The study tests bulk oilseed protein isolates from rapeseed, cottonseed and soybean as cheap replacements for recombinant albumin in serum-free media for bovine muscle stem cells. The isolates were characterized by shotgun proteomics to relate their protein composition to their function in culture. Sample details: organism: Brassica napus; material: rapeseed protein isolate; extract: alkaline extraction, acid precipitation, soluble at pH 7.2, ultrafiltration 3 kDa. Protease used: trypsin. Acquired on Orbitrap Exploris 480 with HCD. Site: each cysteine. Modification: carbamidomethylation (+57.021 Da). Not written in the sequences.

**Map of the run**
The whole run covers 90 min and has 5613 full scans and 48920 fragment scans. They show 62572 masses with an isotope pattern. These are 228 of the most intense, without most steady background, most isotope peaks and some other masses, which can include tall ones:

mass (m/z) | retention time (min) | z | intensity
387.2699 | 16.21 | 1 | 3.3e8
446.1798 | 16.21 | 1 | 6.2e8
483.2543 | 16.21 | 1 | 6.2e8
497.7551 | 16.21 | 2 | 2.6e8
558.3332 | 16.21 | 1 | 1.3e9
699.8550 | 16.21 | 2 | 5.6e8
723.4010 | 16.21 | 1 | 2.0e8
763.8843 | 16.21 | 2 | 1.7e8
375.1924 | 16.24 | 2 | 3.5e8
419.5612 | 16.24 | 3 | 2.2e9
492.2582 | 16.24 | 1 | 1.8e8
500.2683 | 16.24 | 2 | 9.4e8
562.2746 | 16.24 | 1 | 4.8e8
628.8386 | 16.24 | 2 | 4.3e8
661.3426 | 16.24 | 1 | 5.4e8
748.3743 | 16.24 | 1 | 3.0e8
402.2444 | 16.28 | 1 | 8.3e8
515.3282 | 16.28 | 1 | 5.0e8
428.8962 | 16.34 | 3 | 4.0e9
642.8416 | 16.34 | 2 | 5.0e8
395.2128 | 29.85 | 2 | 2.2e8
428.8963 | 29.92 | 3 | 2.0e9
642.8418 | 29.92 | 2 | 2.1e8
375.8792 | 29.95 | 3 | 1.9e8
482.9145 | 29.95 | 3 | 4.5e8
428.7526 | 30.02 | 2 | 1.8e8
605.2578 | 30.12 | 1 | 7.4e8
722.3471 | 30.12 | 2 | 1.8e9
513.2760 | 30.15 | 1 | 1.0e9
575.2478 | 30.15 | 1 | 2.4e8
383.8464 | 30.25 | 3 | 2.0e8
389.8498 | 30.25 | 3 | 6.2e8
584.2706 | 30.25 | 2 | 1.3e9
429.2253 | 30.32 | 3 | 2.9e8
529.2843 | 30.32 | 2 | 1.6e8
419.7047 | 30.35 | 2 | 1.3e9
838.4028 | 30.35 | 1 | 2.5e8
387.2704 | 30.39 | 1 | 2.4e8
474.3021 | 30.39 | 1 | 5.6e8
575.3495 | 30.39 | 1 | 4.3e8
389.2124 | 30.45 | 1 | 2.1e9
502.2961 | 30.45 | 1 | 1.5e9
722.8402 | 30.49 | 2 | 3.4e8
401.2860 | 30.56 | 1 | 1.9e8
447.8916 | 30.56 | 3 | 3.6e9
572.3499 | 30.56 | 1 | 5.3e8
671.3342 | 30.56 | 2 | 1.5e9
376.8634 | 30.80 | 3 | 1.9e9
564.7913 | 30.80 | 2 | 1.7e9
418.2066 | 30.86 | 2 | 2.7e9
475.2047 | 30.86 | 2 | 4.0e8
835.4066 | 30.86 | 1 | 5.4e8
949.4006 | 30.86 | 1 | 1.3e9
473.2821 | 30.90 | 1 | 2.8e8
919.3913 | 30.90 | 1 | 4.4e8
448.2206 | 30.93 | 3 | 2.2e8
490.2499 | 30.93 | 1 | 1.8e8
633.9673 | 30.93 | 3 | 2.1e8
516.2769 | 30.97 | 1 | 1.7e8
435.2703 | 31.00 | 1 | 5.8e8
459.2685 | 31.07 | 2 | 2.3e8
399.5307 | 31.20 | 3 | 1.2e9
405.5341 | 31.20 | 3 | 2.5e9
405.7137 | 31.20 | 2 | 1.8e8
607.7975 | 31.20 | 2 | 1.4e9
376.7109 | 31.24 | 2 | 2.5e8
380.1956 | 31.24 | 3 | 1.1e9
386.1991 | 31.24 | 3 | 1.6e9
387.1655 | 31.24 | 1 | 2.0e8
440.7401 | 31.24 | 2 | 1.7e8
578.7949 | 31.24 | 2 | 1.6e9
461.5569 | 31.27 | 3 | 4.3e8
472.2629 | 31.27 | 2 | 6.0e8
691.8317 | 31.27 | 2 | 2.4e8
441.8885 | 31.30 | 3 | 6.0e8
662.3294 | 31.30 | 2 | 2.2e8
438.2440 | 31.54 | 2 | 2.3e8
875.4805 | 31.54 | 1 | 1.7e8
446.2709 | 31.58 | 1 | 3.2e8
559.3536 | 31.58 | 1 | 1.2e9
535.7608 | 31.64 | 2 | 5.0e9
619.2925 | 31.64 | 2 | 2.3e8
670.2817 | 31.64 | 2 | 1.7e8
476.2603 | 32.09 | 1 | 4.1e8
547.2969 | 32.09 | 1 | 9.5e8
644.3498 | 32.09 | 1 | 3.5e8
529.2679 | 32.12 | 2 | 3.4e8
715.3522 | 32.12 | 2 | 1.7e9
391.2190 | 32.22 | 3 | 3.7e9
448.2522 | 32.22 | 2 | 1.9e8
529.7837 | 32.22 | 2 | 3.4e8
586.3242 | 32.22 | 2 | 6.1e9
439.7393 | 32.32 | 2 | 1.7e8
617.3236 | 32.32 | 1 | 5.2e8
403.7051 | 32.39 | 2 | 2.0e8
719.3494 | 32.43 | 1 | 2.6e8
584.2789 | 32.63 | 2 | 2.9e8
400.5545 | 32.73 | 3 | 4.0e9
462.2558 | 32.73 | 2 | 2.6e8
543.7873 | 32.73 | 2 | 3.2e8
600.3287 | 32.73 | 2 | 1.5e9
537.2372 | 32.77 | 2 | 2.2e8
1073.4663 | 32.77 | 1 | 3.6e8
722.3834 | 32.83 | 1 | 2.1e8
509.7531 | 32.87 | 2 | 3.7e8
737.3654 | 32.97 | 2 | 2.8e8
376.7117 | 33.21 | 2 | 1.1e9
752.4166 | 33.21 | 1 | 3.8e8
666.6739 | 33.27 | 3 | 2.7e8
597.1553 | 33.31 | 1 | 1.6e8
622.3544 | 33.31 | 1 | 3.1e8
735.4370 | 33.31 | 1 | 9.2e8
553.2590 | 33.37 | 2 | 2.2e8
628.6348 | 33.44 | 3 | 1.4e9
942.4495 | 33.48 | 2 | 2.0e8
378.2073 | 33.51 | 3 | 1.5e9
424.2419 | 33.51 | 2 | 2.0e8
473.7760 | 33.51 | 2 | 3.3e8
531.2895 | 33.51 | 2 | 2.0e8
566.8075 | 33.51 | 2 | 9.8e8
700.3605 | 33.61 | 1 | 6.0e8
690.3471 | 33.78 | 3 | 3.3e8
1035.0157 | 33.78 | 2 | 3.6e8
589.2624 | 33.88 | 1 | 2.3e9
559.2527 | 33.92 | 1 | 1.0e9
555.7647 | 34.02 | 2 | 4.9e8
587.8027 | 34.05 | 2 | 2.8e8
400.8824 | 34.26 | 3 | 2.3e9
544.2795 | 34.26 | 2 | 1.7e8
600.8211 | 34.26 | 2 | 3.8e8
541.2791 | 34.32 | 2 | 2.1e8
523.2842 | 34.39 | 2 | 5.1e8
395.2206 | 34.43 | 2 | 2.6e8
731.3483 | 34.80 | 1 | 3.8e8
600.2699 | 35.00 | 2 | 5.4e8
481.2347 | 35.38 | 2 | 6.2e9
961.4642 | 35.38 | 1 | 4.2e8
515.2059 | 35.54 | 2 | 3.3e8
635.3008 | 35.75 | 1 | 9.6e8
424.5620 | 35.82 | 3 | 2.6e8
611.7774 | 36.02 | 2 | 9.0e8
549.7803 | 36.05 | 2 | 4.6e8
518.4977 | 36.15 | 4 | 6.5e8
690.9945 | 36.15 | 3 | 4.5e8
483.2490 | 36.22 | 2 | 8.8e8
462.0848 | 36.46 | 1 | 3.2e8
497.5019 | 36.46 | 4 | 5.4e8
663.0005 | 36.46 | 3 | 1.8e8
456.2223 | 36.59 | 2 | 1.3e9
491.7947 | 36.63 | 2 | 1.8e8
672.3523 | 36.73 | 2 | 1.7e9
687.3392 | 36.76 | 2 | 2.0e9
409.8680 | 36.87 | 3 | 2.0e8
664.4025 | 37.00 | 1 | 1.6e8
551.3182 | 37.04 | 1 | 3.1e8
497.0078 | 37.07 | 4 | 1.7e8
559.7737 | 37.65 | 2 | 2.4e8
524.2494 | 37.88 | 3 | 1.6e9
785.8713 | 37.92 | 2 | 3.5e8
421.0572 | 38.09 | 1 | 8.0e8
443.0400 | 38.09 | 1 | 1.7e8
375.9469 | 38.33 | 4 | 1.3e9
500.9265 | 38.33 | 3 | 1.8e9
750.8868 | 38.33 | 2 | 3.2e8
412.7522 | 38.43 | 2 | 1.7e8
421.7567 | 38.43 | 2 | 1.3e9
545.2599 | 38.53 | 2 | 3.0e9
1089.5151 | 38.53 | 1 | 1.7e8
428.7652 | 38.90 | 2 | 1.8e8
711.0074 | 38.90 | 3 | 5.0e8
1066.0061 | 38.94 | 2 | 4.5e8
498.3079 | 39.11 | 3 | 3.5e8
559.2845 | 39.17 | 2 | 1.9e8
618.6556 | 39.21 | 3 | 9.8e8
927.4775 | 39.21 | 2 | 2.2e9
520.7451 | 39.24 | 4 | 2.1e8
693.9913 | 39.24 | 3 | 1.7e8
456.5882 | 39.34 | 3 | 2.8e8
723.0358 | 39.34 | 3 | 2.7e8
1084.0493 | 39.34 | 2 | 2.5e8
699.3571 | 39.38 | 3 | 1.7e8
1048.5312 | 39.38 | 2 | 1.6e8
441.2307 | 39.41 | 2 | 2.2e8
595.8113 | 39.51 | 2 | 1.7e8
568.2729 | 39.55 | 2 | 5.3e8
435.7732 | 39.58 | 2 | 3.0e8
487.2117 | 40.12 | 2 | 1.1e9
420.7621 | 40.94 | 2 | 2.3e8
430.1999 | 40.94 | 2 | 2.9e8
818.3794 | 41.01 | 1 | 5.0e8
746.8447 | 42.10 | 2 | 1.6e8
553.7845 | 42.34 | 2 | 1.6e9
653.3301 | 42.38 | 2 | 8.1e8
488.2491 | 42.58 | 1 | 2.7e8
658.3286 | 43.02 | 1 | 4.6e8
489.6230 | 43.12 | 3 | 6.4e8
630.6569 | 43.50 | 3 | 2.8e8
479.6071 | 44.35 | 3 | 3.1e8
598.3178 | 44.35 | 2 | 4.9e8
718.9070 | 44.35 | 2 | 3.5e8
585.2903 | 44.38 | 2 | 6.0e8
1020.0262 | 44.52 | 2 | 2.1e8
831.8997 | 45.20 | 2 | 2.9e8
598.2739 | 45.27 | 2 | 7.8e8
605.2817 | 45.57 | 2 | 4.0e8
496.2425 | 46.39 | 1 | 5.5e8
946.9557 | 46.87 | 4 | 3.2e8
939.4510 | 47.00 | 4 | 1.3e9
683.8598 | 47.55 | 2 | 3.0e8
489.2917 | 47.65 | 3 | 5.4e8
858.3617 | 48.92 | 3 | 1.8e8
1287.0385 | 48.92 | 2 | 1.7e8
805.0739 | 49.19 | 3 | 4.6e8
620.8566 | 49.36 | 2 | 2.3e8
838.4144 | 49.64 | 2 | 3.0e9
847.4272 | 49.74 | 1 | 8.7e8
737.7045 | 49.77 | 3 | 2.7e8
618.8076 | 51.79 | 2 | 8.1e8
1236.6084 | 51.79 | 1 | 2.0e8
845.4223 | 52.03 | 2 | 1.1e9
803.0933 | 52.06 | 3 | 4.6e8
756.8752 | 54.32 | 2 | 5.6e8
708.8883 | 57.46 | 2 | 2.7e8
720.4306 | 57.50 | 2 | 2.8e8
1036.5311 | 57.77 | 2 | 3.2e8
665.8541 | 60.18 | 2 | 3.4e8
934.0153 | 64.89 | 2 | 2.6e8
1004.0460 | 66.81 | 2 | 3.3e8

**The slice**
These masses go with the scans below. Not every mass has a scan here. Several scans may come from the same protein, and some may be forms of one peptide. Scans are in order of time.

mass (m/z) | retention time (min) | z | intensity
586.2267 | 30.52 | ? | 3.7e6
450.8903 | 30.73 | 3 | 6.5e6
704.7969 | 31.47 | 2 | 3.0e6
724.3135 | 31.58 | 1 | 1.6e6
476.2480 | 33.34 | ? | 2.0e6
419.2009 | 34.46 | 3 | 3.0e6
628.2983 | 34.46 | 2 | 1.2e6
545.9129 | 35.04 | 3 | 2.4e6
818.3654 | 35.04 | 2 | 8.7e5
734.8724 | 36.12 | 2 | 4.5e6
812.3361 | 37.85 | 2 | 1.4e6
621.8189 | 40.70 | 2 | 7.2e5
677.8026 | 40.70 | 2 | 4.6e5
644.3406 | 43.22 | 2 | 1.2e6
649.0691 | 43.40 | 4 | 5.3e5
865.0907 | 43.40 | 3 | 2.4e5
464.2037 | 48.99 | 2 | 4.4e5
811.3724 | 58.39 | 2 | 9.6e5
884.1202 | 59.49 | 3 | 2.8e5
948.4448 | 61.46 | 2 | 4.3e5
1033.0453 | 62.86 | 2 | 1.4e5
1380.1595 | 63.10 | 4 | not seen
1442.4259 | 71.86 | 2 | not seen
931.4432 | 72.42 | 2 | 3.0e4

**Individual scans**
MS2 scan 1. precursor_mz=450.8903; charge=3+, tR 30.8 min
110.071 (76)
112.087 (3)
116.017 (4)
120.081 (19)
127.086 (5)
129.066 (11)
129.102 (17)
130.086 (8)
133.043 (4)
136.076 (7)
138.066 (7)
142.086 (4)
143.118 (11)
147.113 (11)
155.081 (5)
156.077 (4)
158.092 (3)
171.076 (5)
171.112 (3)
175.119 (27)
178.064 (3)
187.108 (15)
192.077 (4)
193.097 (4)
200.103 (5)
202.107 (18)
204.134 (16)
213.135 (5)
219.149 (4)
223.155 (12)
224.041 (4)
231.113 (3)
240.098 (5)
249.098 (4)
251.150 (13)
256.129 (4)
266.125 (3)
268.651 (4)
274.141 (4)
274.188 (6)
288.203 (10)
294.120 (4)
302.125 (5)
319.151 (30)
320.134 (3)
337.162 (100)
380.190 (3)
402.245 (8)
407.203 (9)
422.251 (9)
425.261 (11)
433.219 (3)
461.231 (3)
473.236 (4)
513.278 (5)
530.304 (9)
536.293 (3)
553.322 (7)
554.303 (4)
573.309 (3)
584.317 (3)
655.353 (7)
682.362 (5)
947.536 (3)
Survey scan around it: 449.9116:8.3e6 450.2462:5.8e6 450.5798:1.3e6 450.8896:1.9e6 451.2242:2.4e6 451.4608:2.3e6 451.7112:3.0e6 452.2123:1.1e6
Call: no confident match

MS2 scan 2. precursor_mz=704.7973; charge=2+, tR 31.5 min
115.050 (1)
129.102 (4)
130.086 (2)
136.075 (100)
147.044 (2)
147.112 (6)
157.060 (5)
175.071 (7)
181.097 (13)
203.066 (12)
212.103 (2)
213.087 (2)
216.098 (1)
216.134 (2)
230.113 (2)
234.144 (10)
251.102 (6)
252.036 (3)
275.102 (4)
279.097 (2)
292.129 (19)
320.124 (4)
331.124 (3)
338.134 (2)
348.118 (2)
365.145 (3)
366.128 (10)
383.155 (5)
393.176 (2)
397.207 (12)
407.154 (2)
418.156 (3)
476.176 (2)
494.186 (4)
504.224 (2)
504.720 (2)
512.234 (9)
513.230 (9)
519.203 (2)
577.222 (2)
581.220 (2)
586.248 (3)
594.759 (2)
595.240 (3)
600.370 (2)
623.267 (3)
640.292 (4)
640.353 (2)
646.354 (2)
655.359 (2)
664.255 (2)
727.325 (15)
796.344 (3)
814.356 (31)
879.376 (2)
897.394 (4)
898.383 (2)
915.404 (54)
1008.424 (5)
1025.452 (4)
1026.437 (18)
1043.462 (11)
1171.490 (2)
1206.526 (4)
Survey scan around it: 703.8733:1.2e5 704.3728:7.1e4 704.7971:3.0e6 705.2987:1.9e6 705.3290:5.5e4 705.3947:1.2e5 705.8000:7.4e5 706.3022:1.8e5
Call: SDYQTSSQDYSK (secure, 99%)
Ions assigned: y1-H2O 129.102; y1-NH3 130.086; Imm-Y 136.075; y1 147.112; a2 175.071; b2 203.066; int. QT-H2O 212.103; int. SQ 216.098; y2-H2O 216.134; int. QT 230.113; y2 234.144; int. YS 251.102; int. DY 279.097; int. YQ 292.129; int. SQD 331.124; a3 338.134; b3-H2O 348.118; b3 366.128; int. YQT 393.176; y3 397.207; int. DYQ 407.154; int. SSQD 418.156; b4-H2O 476.176; b4 494.186; y4 512.234; y9-H2O++ 513.230; b5-H2O 577.222; y10-H2O++ 594.759; b5 595.240; y5-NH3 623.267; y5 640.292; b6-H2O 664.255; y6 727.325; y7-H2O 796.344; y7 814.356; y8-H2O 897.394; y8-NH3 898.383; y8 915.404; y9-H2O 1025.452; y9-NH3 1026.437; y9 1043.462; y10 1206.526

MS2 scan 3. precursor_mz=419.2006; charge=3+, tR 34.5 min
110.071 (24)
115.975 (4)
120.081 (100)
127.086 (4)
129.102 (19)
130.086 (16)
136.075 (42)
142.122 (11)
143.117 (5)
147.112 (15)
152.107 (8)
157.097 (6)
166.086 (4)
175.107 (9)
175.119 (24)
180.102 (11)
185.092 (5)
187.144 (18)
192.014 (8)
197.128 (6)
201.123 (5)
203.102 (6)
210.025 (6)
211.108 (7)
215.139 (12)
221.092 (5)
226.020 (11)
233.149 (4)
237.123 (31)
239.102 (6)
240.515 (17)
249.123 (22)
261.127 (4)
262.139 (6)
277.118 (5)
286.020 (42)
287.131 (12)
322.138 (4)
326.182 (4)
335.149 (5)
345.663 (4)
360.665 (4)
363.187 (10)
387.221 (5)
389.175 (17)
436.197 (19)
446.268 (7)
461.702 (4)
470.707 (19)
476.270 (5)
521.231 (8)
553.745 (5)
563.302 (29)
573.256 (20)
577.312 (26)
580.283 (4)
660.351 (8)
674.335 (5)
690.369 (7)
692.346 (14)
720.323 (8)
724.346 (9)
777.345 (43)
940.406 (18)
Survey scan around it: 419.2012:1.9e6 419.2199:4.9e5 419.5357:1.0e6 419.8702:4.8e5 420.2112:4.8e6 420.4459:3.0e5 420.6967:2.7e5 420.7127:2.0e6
Call: LTTYGFHTCR (secure, 99%)
Ions assigned: Imm-H 110.071; Imm-F 120.081; Imm-Y 136.075; int. TT-CO 175.107; y1 175.119; int. TT-H2O 185.092; a2 187.144; b2-H2O 197.128; int. TT 203.102; b2 215.139; int. YG 221.092; y4++ 287.131; int. TYG 322.138; y2 335.149; y5++ 360.665; y6++ 389.175; y3 436.197; y7-H2O++ 461.702; y7++ 470.707; y8++ 521.231; y4 573.256; y5 720.323; y6 777.345; y7 940.406

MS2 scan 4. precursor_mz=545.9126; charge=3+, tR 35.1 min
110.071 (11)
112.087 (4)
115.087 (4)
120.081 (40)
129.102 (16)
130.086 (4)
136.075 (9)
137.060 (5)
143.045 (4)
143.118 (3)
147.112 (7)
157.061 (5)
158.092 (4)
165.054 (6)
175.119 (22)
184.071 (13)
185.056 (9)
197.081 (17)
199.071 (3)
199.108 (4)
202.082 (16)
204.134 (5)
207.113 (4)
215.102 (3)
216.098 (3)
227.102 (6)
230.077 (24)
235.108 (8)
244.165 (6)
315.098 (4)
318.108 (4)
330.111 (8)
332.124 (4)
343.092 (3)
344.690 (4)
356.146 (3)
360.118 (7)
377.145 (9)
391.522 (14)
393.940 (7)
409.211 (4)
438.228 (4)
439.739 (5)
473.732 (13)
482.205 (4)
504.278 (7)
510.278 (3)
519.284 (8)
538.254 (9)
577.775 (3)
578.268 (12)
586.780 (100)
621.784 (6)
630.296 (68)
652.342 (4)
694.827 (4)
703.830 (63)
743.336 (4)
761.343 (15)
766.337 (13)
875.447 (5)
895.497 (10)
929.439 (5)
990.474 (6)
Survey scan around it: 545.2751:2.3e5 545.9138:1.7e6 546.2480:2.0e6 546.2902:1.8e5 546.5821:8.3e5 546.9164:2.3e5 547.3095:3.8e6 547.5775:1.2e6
Call: NDFSPEEEEEVRR (secure, 99%)
Ions assigned: Imm-R-NH3 112.087; Imm-F 120.081; y1-NH3 158.092; y1 175.119; int. PE-CO 199.108; a2 202.082; int. FS-CO 207.113; int. PE 227.102; b2 230.077; int. FS 235.108; y5++ 344.690; int. PEE 356.146; b3-NH3 360.118; b3 377.145; y6++ 409.211; y7++ 473.732; y8++ 538.254; y9-H2O++ 577.775; y9-NH3++ 578.268; y9++ 586.780; y10-NH3++ 621.784; y10++ 630.296; y11-H2O++ 694.827; y11++ 703.830; y12++ 761.343; y7-NH3 929.439

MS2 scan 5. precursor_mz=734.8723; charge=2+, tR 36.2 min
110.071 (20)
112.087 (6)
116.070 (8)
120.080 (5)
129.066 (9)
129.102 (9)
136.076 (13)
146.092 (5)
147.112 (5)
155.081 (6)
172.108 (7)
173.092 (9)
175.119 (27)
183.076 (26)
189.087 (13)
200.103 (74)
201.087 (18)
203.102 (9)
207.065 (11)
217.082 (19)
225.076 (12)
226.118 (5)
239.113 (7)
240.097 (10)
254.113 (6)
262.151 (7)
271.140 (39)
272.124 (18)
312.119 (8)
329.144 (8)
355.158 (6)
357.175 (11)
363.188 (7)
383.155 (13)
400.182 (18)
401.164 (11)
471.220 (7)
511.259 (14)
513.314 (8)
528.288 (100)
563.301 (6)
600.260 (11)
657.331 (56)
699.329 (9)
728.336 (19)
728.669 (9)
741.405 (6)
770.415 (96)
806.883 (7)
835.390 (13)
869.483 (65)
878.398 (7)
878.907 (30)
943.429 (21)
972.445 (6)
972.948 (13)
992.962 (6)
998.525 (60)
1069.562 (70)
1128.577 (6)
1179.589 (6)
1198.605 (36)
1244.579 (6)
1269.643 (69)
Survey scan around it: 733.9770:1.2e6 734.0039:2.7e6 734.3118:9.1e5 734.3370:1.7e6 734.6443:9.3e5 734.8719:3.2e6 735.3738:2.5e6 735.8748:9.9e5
Call: AQAEAEVIEPQQR (secure, 99%)
Ions assigned: Imm-R-NH3 112.087; a2 172.108; int. AE-CO 173.092; y1 175.119; b2-NH3 183.076; b2 200.103; int. AE 201.087; int. PQ 226.118; b3-NH3 254.113; b3 271.140; int. AEA 272.124; int. QAE 329.144; int. EPQ 355.158; b4-NH3 383.155; b4 400.182; int. AEAE 401.164; b5 471.220; y4-NH3 511.259; y4 528.288; b6 600.260; y5 657.331; b7 699.329; y6 770.415; y7 869.483; y8 998.525; y9 1069.562; y10 1198.605; y11 1269.643

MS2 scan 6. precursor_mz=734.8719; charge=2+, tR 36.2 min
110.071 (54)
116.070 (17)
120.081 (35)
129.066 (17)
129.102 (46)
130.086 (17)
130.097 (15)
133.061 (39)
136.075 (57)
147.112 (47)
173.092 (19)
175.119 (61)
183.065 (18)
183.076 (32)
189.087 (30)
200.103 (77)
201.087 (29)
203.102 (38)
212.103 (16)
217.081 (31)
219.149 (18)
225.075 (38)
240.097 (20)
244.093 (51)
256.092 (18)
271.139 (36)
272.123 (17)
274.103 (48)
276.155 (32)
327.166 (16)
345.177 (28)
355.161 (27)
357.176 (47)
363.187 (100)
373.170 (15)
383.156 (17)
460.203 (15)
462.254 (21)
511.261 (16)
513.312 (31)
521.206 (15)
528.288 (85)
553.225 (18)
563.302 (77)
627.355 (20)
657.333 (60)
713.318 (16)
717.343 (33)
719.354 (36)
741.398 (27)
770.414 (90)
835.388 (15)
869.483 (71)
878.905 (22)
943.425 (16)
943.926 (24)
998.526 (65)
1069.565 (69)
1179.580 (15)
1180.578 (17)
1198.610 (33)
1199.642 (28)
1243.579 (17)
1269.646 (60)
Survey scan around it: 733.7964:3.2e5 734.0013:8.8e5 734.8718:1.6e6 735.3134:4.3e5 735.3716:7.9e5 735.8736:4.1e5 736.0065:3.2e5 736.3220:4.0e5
Same precursor as scan 5 and at about the same time. The peaks in common include scan 5's y4, y5, y6, y7, y8, y9, y10 and y11.
Call: AQAEAEVIEPQQR (secure, 99%)
Ions assigned: y1 175.119; b2-NH3 183.076; b2 200.103; b3 271.139; int. AEA 272.123; int. EPQ 355.161; b4-NH3 383.156; y4-NH3 511.261; y4 528.288; y5 657.333; y6 770.414; y7 869.483; y8 998.526; y9 1069.565; y10 1198.610; y11 1269.646

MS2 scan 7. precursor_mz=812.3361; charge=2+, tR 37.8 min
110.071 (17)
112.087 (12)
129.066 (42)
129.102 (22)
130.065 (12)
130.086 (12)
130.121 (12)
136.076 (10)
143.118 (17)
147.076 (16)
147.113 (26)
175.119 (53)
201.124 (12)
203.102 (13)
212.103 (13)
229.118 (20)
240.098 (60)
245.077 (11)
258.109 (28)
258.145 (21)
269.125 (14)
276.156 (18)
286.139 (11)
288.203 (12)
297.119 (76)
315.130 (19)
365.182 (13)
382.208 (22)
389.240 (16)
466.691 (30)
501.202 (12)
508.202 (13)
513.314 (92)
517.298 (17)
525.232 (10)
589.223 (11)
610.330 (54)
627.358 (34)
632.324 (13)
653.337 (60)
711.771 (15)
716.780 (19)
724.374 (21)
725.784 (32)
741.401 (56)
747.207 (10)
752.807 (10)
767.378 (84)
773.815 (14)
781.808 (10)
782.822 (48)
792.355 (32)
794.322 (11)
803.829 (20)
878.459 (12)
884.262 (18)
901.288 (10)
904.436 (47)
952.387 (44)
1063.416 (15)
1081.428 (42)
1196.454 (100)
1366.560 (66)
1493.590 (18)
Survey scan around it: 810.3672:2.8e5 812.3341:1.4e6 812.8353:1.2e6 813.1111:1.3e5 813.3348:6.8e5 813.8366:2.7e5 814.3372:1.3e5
Call: unknown

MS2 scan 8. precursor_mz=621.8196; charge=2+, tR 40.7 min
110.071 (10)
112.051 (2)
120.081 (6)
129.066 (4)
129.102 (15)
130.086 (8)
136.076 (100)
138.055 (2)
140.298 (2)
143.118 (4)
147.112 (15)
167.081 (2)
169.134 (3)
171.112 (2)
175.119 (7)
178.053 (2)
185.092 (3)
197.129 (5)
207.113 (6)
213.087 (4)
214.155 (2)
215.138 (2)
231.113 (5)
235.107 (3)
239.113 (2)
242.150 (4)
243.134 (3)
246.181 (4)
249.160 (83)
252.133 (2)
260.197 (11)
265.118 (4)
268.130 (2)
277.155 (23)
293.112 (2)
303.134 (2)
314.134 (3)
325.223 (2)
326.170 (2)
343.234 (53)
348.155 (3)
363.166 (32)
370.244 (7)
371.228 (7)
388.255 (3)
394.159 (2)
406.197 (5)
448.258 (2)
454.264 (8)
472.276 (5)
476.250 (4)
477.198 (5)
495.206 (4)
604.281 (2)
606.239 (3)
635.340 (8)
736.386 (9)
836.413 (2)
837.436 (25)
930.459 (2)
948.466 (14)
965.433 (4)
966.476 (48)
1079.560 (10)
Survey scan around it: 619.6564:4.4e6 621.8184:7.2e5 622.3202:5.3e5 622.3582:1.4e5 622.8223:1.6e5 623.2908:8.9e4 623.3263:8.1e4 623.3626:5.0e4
Call: YLETTYEPVK (secure, 99%)
Ions assigned: y1-H2O 129.102; y1-NH3 130.086; Imm-Y 136.076; y1 147.112; int. PV-CO 169.134; int. PV 197.129; int. LE-CO 215.138; int. LE 243.134; y2 246.181; a2 249.160; int. TY 265.118; b2 277.155; int. YE 293.112; y3-H2O 325.223; int. EPV 326.170; y3 343.234; int. TYE 394.159; b3 406.197; y4-H2O 454.264; y4 472.276; int. ETTY 495.206; y5 635.340; y6 736.386; y7 837.436; y8-H2O 948.466; y8 966.476; y9 1079.560

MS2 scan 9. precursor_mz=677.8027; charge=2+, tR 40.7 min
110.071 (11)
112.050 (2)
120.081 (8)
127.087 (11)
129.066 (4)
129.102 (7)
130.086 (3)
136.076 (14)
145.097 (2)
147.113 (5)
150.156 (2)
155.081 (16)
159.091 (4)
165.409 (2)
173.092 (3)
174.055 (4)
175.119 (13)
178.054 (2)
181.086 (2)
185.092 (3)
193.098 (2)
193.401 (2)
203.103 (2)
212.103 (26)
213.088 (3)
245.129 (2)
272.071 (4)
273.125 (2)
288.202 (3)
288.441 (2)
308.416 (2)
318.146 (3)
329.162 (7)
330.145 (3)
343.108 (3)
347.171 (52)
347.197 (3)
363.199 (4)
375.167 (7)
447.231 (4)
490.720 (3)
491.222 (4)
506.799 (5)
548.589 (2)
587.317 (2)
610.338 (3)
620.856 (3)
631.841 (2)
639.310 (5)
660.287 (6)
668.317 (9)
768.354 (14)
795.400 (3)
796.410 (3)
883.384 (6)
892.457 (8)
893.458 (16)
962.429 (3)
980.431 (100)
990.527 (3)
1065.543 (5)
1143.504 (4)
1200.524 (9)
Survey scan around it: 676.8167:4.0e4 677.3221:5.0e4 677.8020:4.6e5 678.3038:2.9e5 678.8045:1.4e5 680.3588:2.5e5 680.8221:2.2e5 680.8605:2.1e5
Call: GPGYPDEFESTR (secure, 99%)
Ions assigned: Imm-F 120.081; a2 127.087; Imm-Y 136.076; b2 155.081; y1 175.119; int. PD-CO 185.092; b3 212.103; int. PD 213.088; int. PGY 318.146; a4 347.171; y3 363.199; b4 375.167; y8++ 490.720; y5 639.310; y6 768.354; y7 883.384; y8-H2O 962.429; y8 980.431; y9 1143.504; y10 1200.524

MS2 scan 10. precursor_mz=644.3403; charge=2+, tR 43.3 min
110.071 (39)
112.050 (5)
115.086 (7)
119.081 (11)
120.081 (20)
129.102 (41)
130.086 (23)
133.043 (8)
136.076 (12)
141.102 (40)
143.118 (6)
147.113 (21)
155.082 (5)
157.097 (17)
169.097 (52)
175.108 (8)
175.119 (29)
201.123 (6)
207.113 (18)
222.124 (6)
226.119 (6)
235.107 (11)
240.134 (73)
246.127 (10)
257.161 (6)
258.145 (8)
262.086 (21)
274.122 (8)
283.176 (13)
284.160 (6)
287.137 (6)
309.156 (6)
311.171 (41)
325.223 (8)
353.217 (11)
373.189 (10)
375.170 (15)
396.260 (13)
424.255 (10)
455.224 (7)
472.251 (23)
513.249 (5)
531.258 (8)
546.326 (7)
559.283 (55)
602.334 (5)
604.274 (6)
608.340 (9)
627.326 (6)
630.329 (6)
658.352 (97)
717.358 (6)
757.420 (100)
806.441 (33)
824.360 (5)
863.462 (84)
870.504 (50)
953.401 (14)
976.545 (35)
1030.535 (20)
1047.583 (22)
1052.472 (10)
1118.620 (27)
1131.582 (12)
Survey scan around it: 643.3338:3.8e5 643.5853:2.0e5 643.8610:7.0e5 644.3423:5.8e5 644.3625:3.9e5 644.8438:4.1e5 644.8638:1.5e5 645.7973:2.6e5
Call: GVTCLVVSPAER (secure, 99%)
Ions assigned: a2 129.102; Imm-C(cam) 133.043; b2 157.097; y1 175.119; int. VT 201.123; b3-H2O 240.134; int. CL-CO 246.127; b3 258.145; int. TC 262.086; int. CL 274.122; int. VSP 284.160; y2-NH3 287.137; int. CLV 373.189; int. TCL 375.170; y4-NH3 455.224; y4 472.251; b5-H2O 513.249; b5 531.258; y5 559.283; a6 602.334; b6 630.329; y6 658.352; y7 757.420; y8 870.504; y9 1030.535; y10 1131.582
Probably mixed in: APAALGPYSQAIK, charge 2, m/z 643.86; its peaks: y1 147.113; b2 169.097; b4 311.171; b5 424.255; y5 546.326; y7 806.441; y8 863.462; y9 976.545; y10 1047.583; y11 1118.620

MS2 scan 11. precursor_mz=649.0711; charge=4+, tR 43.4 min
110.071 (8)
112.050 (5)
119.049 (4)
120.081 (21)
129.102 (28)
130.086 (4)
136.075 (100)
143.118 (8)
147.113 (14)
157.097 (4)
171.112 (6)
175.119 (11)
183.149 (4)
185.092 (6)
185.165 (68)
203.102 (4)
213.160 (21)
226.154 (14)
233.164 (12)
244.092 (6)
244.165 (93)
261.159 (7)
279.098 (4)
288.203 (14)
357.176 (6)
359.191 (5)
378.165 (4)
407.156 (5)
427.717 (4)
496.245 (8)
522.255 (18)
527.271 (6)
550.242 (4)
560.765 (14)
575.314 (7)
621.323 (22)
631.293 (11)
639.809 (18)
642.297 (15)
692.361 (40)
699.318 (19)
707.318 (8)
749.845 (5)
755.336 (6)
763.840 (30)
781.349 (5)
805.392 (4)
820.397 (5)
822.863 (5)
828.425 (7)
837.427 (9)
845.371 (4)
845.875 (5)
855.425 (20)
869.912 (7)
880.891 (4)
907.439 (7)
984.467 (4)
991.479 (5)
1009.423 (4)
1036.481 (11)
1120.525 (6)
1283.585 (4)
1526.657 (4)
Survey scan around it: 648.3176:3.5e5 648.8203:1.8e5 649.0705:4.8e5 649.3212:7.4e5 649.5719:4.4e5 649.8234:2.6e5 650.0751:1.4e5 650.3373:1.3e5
Call: LVPSEHKDSPLEYNEYAVYDPK (probable, 90%)
Ions assigned: Imm-H 110.071; y1-H2O 129.102; y1-NH3 130.086; Imm-Y 136.075; int. AV-CO 143.118; y1 147.113; int. PS-CO 157.097; int. AV 171.112; int. PS 185.092; a2 185.165; b2 213.160; y2-H2O 226.154; int. NE 244.092; y2 244.165; int. YD 279.098; y3 359.191; int. VYD 378.165; int. EYN 407.156; y4 522.255; y5 621.323; y10++ 631.293; y6 692.361; b14++ 805.392; y7 855.425; b15++ 869.912; y8 984.467

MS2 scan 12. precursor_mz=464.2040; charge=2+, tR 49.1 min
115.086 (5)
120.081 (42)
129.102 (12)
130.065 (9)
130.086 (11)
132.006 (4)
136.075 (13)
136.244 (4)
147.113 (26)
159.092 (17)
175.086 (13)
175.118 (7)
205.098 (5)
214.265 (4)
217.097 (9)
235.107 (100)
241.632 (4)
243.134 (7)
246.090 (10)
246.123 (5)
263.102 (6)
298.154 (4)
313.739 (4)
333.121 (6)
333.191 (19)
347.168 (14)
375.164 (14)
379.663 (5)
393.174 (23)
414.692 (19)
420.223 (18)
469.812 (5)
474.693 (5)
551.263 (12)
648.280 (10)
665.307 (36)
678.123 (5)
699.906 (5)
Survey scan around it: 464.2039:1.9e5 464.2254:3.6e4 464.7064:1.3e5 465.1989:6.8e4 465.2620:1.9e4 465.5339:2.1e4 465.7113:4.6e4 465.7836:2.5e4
Call: DFNMSWK (secure, 98%)
Ions assigned: Imm-F 120.081; y1-H2O 129.102; y1-NH3 130.086; y1 147.113; Imm-W 159.092; a2 235.107; int. NM 246.090; b2 263.102; int. NMS 333.121; y2 333.191; y3 420.223; y4 551.263; y5-NH3 648.280; y5 665.307

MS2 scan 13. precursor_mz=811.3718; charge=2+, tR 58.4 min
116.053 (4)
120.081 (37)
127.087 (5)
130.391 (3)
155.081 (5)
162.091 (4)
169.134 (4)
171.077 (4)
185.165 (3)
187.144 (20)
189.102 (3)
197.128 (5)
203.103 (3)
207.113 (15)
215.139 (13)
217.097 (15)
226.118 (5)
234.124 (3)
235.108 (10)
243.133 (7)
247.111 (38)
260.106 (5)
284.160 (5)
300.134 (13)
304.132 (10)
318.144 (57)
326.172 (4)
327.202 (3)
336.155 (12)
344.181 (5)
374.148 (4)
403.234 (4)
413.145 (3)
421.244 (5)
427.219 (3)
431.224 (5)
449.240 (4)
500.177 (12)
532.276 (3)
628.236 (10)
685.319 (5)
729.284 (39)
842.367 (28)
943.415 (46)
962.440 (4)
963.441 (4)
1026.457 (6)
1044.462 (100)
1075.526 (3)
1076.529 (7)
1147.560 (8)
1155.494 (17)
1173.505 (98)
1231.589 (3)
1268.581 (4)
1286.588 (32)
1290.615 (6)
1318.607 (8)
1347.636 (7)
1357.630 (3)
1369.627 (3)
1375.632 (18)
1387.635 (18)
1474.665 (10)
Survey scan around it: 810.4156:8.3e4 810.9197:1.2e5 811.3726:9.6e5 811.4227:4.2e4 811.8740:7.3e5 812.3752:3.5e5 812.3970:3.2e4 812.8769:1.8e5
Call: STFLETPPTNDEDR (uncertain, 55%)
Ions assigned: Imm-F 120.081; b2-H2O 171.077; int. LE-CO 215.139; int. LE 243.133; b3-H2O 318.144; int. LET-H2O 326.172; b3 336.155; int. LET 344.181; a4 421.244; b4 449.240; y8 943.415; y9-H2O 1026.457; y9 1044.462; y10-H2O 1155.494; y10 1173.505; y11-H2O 1268.581; y11 1286.588

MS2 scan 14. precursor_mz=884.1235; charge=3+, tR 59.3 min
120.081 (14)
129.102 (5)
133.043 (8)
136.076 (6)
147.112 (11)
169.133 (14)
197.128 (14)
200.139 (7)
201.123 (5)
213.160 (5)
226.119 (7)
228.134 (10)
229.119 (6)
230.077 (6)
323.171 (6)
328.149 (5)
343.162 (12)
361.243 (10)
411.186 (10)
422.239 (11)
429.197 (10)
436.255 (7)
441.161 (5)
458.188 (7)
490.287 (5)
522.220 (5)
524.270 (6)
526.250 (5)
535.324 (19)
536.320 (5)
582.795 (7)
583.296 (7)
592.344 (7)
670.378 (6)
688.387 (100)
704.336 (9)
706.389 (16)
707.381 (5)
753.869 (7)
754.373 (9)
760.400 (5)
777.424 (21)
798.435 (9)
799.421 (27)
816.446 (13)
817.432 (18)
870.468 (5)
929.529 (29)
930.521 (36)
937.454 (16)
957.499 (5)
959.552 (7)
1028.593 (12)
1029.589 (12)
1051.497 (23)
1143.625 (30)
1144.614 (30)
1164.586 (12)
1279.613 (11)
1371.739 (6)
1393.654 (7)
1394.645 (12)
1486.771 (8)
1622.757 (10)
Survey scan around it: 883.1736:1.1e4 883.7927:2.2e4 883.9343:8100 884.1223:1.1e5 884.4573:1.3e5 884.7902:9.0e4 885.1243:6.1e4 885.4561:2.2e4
Call: AANYLNIK[Formyl]NLLDLTCQTVADMIK (outside chance, 35%)
Ions assigned: y1-H2O 129.102; Imm-C(cam) 133.043; Imm-Y 136.076; y1 147.112; y13++ 754.373; b7 760.400; y7 777.424; b10 1143.625; y11 1279.613; b12 1371.739; y12 1394.645

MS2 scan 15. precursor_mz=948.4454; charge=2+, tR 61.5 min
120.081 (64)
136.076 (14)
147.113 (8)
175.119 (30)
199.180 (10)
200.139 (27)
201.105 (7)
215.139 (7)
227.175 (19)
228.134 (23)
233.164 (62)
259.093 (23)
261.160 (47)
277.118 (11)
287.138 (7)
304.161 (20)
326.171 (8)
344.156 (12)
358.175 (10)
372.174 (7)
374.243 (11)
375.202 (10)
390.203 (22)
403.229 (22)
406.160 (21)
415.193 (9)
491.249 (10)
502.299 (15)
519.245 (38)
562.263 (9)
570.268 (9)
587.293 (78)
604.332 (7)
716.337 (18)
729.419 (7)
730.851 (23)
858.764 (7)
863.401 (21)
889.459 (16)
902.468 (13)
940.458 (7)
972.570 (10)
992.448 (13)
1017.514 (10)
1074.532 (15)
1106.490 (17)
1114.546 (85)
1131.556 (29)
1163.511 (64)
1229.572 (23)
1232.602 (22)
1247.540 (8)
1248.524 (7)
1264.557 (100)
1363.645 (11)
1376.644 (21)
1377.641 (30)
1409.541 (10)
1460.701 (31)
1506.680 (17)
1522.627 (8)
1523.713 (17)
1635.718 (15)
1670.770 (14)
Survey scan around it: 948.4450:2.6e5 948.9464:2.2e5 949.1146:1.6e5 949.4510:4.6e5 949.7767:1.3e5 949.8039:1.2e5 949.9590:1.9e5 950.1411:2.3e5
Call: LFEEITGNEFEPWER (secure, 99%)
Ions assigned: Imm-F 120.081; y1 175.119; int. IT 215.139; a2 233.164; int. EE 259.093; b2 261.160; int. FE 277.118; y2-NH3 287.138; y2 304.161; int. EEI 372.174; b3 390.203; int. FEE 406.160; a4 491.249; b4 519.245; y4-NH3 570.268; y4 587.293; y5 716.337; y6 863.401; y7 992.448; y8 1106.490; y9 1163.511; y10-NH3 1247.540; y10 1264.557; y11 1377.641; y12 1506.680; y13 1635.718

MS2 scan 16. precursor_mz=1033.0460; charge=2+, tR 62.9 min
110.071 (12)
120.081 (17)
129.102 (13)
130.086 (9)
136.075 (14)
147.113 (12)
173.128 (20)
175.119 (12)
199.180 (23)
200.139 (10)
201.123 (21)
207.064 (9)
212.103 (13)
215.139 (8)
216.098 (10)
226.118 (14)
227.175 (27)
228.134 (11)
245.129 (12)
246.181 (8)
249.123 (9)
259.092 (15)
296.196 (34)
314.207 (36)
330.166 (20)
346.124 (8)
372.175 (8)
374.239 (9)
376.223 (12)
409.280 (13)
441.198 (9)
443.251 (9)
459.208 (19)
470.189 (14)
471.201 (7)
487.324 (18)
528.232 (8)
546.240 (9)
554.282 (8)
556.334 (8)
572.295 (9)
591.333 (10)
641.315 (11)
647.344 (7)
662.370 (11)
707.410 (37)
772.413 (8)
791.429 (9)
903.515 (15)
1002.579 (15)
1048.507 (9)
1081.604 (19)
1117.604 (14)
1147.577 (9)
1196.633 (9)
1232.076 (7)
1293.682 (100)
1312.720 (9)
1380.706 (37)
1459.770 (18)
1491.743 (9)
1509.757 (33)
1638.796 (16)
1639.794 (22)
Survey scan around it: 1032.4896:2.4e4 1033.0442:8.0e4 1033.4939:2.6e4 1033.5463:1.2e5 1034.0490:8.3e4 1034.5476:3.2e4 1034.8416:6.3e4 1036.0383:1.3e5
Call: LISIEESPDGGFIGYLQVK (secure, 99%)
Ions assigned: Imm-F 120.081; y1-H2O 129.102; y1-NH3 130.086; Imm-Y 136.075; y1 147.113; int. IS-CO 173.128; a2 199.180; int. QV-CO 200.139; int. IS 201.123; b2 227.175; int. QV 228.134; y2 246.181; int. EE 259.092; b3-H2O 296.196; b3 314.207; int. SIE 330.166; int. EES 346.124; int. IEE 372.175; y3 374.239; b4-H2O 409.280; int. ISIE 443.251; int. SIEE 459.208; y4 487.324; b5 556.334; y12++ 647.344; y6 707.410; b7 772.413; y10 1081.604; y11 1196.633; y12 1293.682; y13 1380.706; y14-H2O 1491.743; y14 1509.757; y15 1638.796; y15 isotope 1639.794

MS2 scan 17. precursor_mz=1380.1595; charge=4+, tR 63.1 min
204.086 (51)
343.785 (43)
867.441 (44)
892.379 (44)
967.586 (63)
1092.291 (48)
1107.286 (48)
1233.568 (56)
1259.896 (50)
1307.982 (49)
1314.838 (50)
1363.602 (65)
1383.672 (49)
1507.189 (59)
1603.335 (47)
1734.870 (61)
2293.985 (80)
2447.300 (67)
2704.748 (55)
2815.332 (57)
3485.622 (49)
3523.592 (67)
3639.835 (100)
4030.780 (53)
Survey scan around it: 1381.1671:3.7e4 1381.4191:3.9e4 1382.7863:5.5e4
Call: not identified

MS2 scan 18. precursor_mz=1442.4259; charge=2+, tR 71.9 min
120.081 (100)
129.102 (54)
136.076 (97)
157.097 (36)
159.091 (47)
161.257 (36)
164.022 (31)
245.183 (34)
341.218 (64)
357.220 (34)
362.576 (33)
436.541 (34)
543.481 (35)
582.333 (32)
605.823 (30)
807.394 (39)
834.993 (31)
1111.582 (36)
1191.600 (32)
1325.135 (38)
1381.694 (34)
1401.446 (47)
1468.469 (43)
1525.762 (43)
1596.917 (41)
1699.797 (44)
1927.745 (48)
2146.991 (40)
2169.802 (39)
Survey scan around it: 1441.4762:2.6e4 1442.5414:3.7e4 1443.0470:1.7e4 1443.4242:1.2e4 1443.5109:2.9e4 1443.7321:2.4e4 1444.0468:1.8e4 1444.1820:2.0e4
Call: unassigned

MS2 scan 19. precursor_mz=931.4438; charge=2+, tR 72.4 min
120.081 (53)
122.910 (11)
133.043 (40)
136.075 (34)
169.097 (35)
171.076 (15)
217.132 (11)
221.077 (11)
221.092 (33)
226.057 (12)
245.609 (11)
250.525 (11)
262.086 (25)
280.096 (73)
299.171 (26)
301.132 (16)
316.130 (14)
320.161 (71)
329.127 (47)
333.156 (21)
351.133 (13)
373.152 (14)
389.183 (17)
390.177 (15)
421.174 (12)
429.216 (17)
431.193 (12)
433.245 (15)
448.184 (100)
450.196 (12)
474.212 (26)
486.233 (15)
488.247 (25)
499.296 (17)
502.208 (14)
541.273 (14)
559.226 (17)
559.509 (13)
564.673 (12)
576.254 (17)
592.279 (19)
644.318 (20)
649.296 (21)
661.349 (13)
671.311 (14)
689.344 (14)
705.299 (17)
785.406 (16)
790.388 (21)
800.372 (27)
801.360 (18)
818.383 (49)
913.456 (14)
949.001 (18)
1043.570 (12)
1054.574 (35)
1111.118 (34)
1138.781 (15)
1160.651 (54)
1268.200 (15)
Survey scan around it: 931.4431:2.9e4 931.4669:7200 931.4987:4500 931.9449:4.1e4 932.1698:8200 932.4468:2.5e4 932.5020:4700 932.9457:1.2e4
Call: GYVLFSVGPFAFEPACT (probable, 85%)
Ions assigned: Imm-F 120.081; Imm-C(cam) 133.043; Imm-Y 136.075; b2 221.092; y2-H2O 262.086; y2 280.096; b3 320.161; int. PAC 329.127; y3 351.133; b4 433.245; y4 448.184; int. PFAFE 592.279

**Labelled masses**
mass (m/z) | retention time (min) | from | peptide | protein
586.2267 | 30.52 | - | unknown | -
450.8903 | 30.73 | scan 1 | unknown | -
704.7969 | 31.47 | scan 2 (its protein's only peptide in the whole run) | SDYQTSSQDYSK | BnaC08g11970D protein (A0A078F778) (rests on one peptide)
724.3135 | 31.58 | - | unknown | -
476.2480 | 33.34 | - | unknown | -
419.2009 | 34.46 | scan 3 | LTTYGFHTCR | Pollen Ole e 1 allergen and extensin family protein (A0ABQ7ZS11)
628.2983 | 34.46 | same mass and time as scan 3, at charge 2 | LTTYGFHTCR | Pollen Ole e 1 allergen and extensin family protein (A0ABQ7ZS11)
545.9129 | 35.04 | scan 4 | NDFSPEEEEEVRR | SKP1-like protein (A0ABQ8CSI5)
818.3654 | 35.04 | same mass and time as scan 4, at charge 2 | NDFSPEEEEEVRR | SKP1-like protein (A0ABQ8CSI5)
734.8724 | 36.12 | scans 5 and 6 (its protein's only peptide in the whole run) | AQAEAEVIEPQQR | hypothetical protein (A0A816T4R8) (rests on one peptide)
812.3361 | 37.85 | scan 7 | unknown | -
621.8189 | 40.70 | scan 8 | YLETTYEPVK | Poly [ADP-ribose] polymerase (A0A817B1N0)
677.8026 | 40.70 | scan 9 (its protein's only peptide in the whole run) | GPGYPDEFESTR | ceramidase (A0A817AR01) (rests on one peptide)
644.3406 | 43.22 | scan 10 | GVTCLVVSPAER | Poly [ADP-ribose] polymerase (A0A817B1N0)
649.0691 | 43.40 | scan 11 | LVPSEHKDSPLEYNEYAVYDPK | Poly [ADP-ribose] polymerase (A0A817B1N0)
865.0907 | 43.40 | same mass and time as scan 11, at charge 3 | LVPSEHKDSPLEYNEYAVYDPK | Poly [ADP-ribose] polymerase (A0A817B1N0)
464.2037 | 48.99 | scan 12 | DFNMSWK | alpha-D-xyloside xylohydrolase (A0A816WUZ8)
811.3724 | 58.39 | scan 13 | STFLETPPTNDEDR (uncertain) | -
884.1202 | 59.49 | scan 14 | AANYLNIK[Formyl]NLLDLTCQTVADMIK (only a guess) | SKP1-like protein (A0ABQ8CSI5), if the peptide is right
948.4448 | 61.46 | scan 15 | LFEEITGNEFEPWER | Poly [ADP-ribose] polymerase (A0A817B1N0)
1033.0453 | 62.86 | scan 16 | LISIEESPDGGFIGYLQVK | alpha-D-xyloside xylohydrolase (A0A816WUZ8)
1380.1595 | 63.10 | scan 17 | unknown | -
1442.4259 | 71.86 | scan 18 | unknown | -
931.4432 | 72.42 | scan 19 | GYVLFSVGPFAFEPACT | Pollen Ole e 1 allergen and extensin family protein (A0ABQ7ZS11)

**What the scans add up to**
- Scans 3 and 19: 2 peptides of Pollen Ole e 1 allergen and extensin family protein (HID58_059136, A0ABQ7ZS11). These scans cover residues 124-133 and 175-191 of its 192 residues.
- Scans 8, 10, 11 and 15: 4 peptides of Poly [ADP-ribose] polymerase (DARMORV10_A10P18350.1, A0A817B1N0). These scans cover residues 243-254, 418-432, 627-636 and 789-810 of its 835 residues.
- Scans 12 and 16: 2 peptides of alpha-D-xyloside xylohydrolase (DARMORV10_A02P15170.1, A0A816WUZ8). These scans cover residues 36-54 and 914-920 of its 927 residues.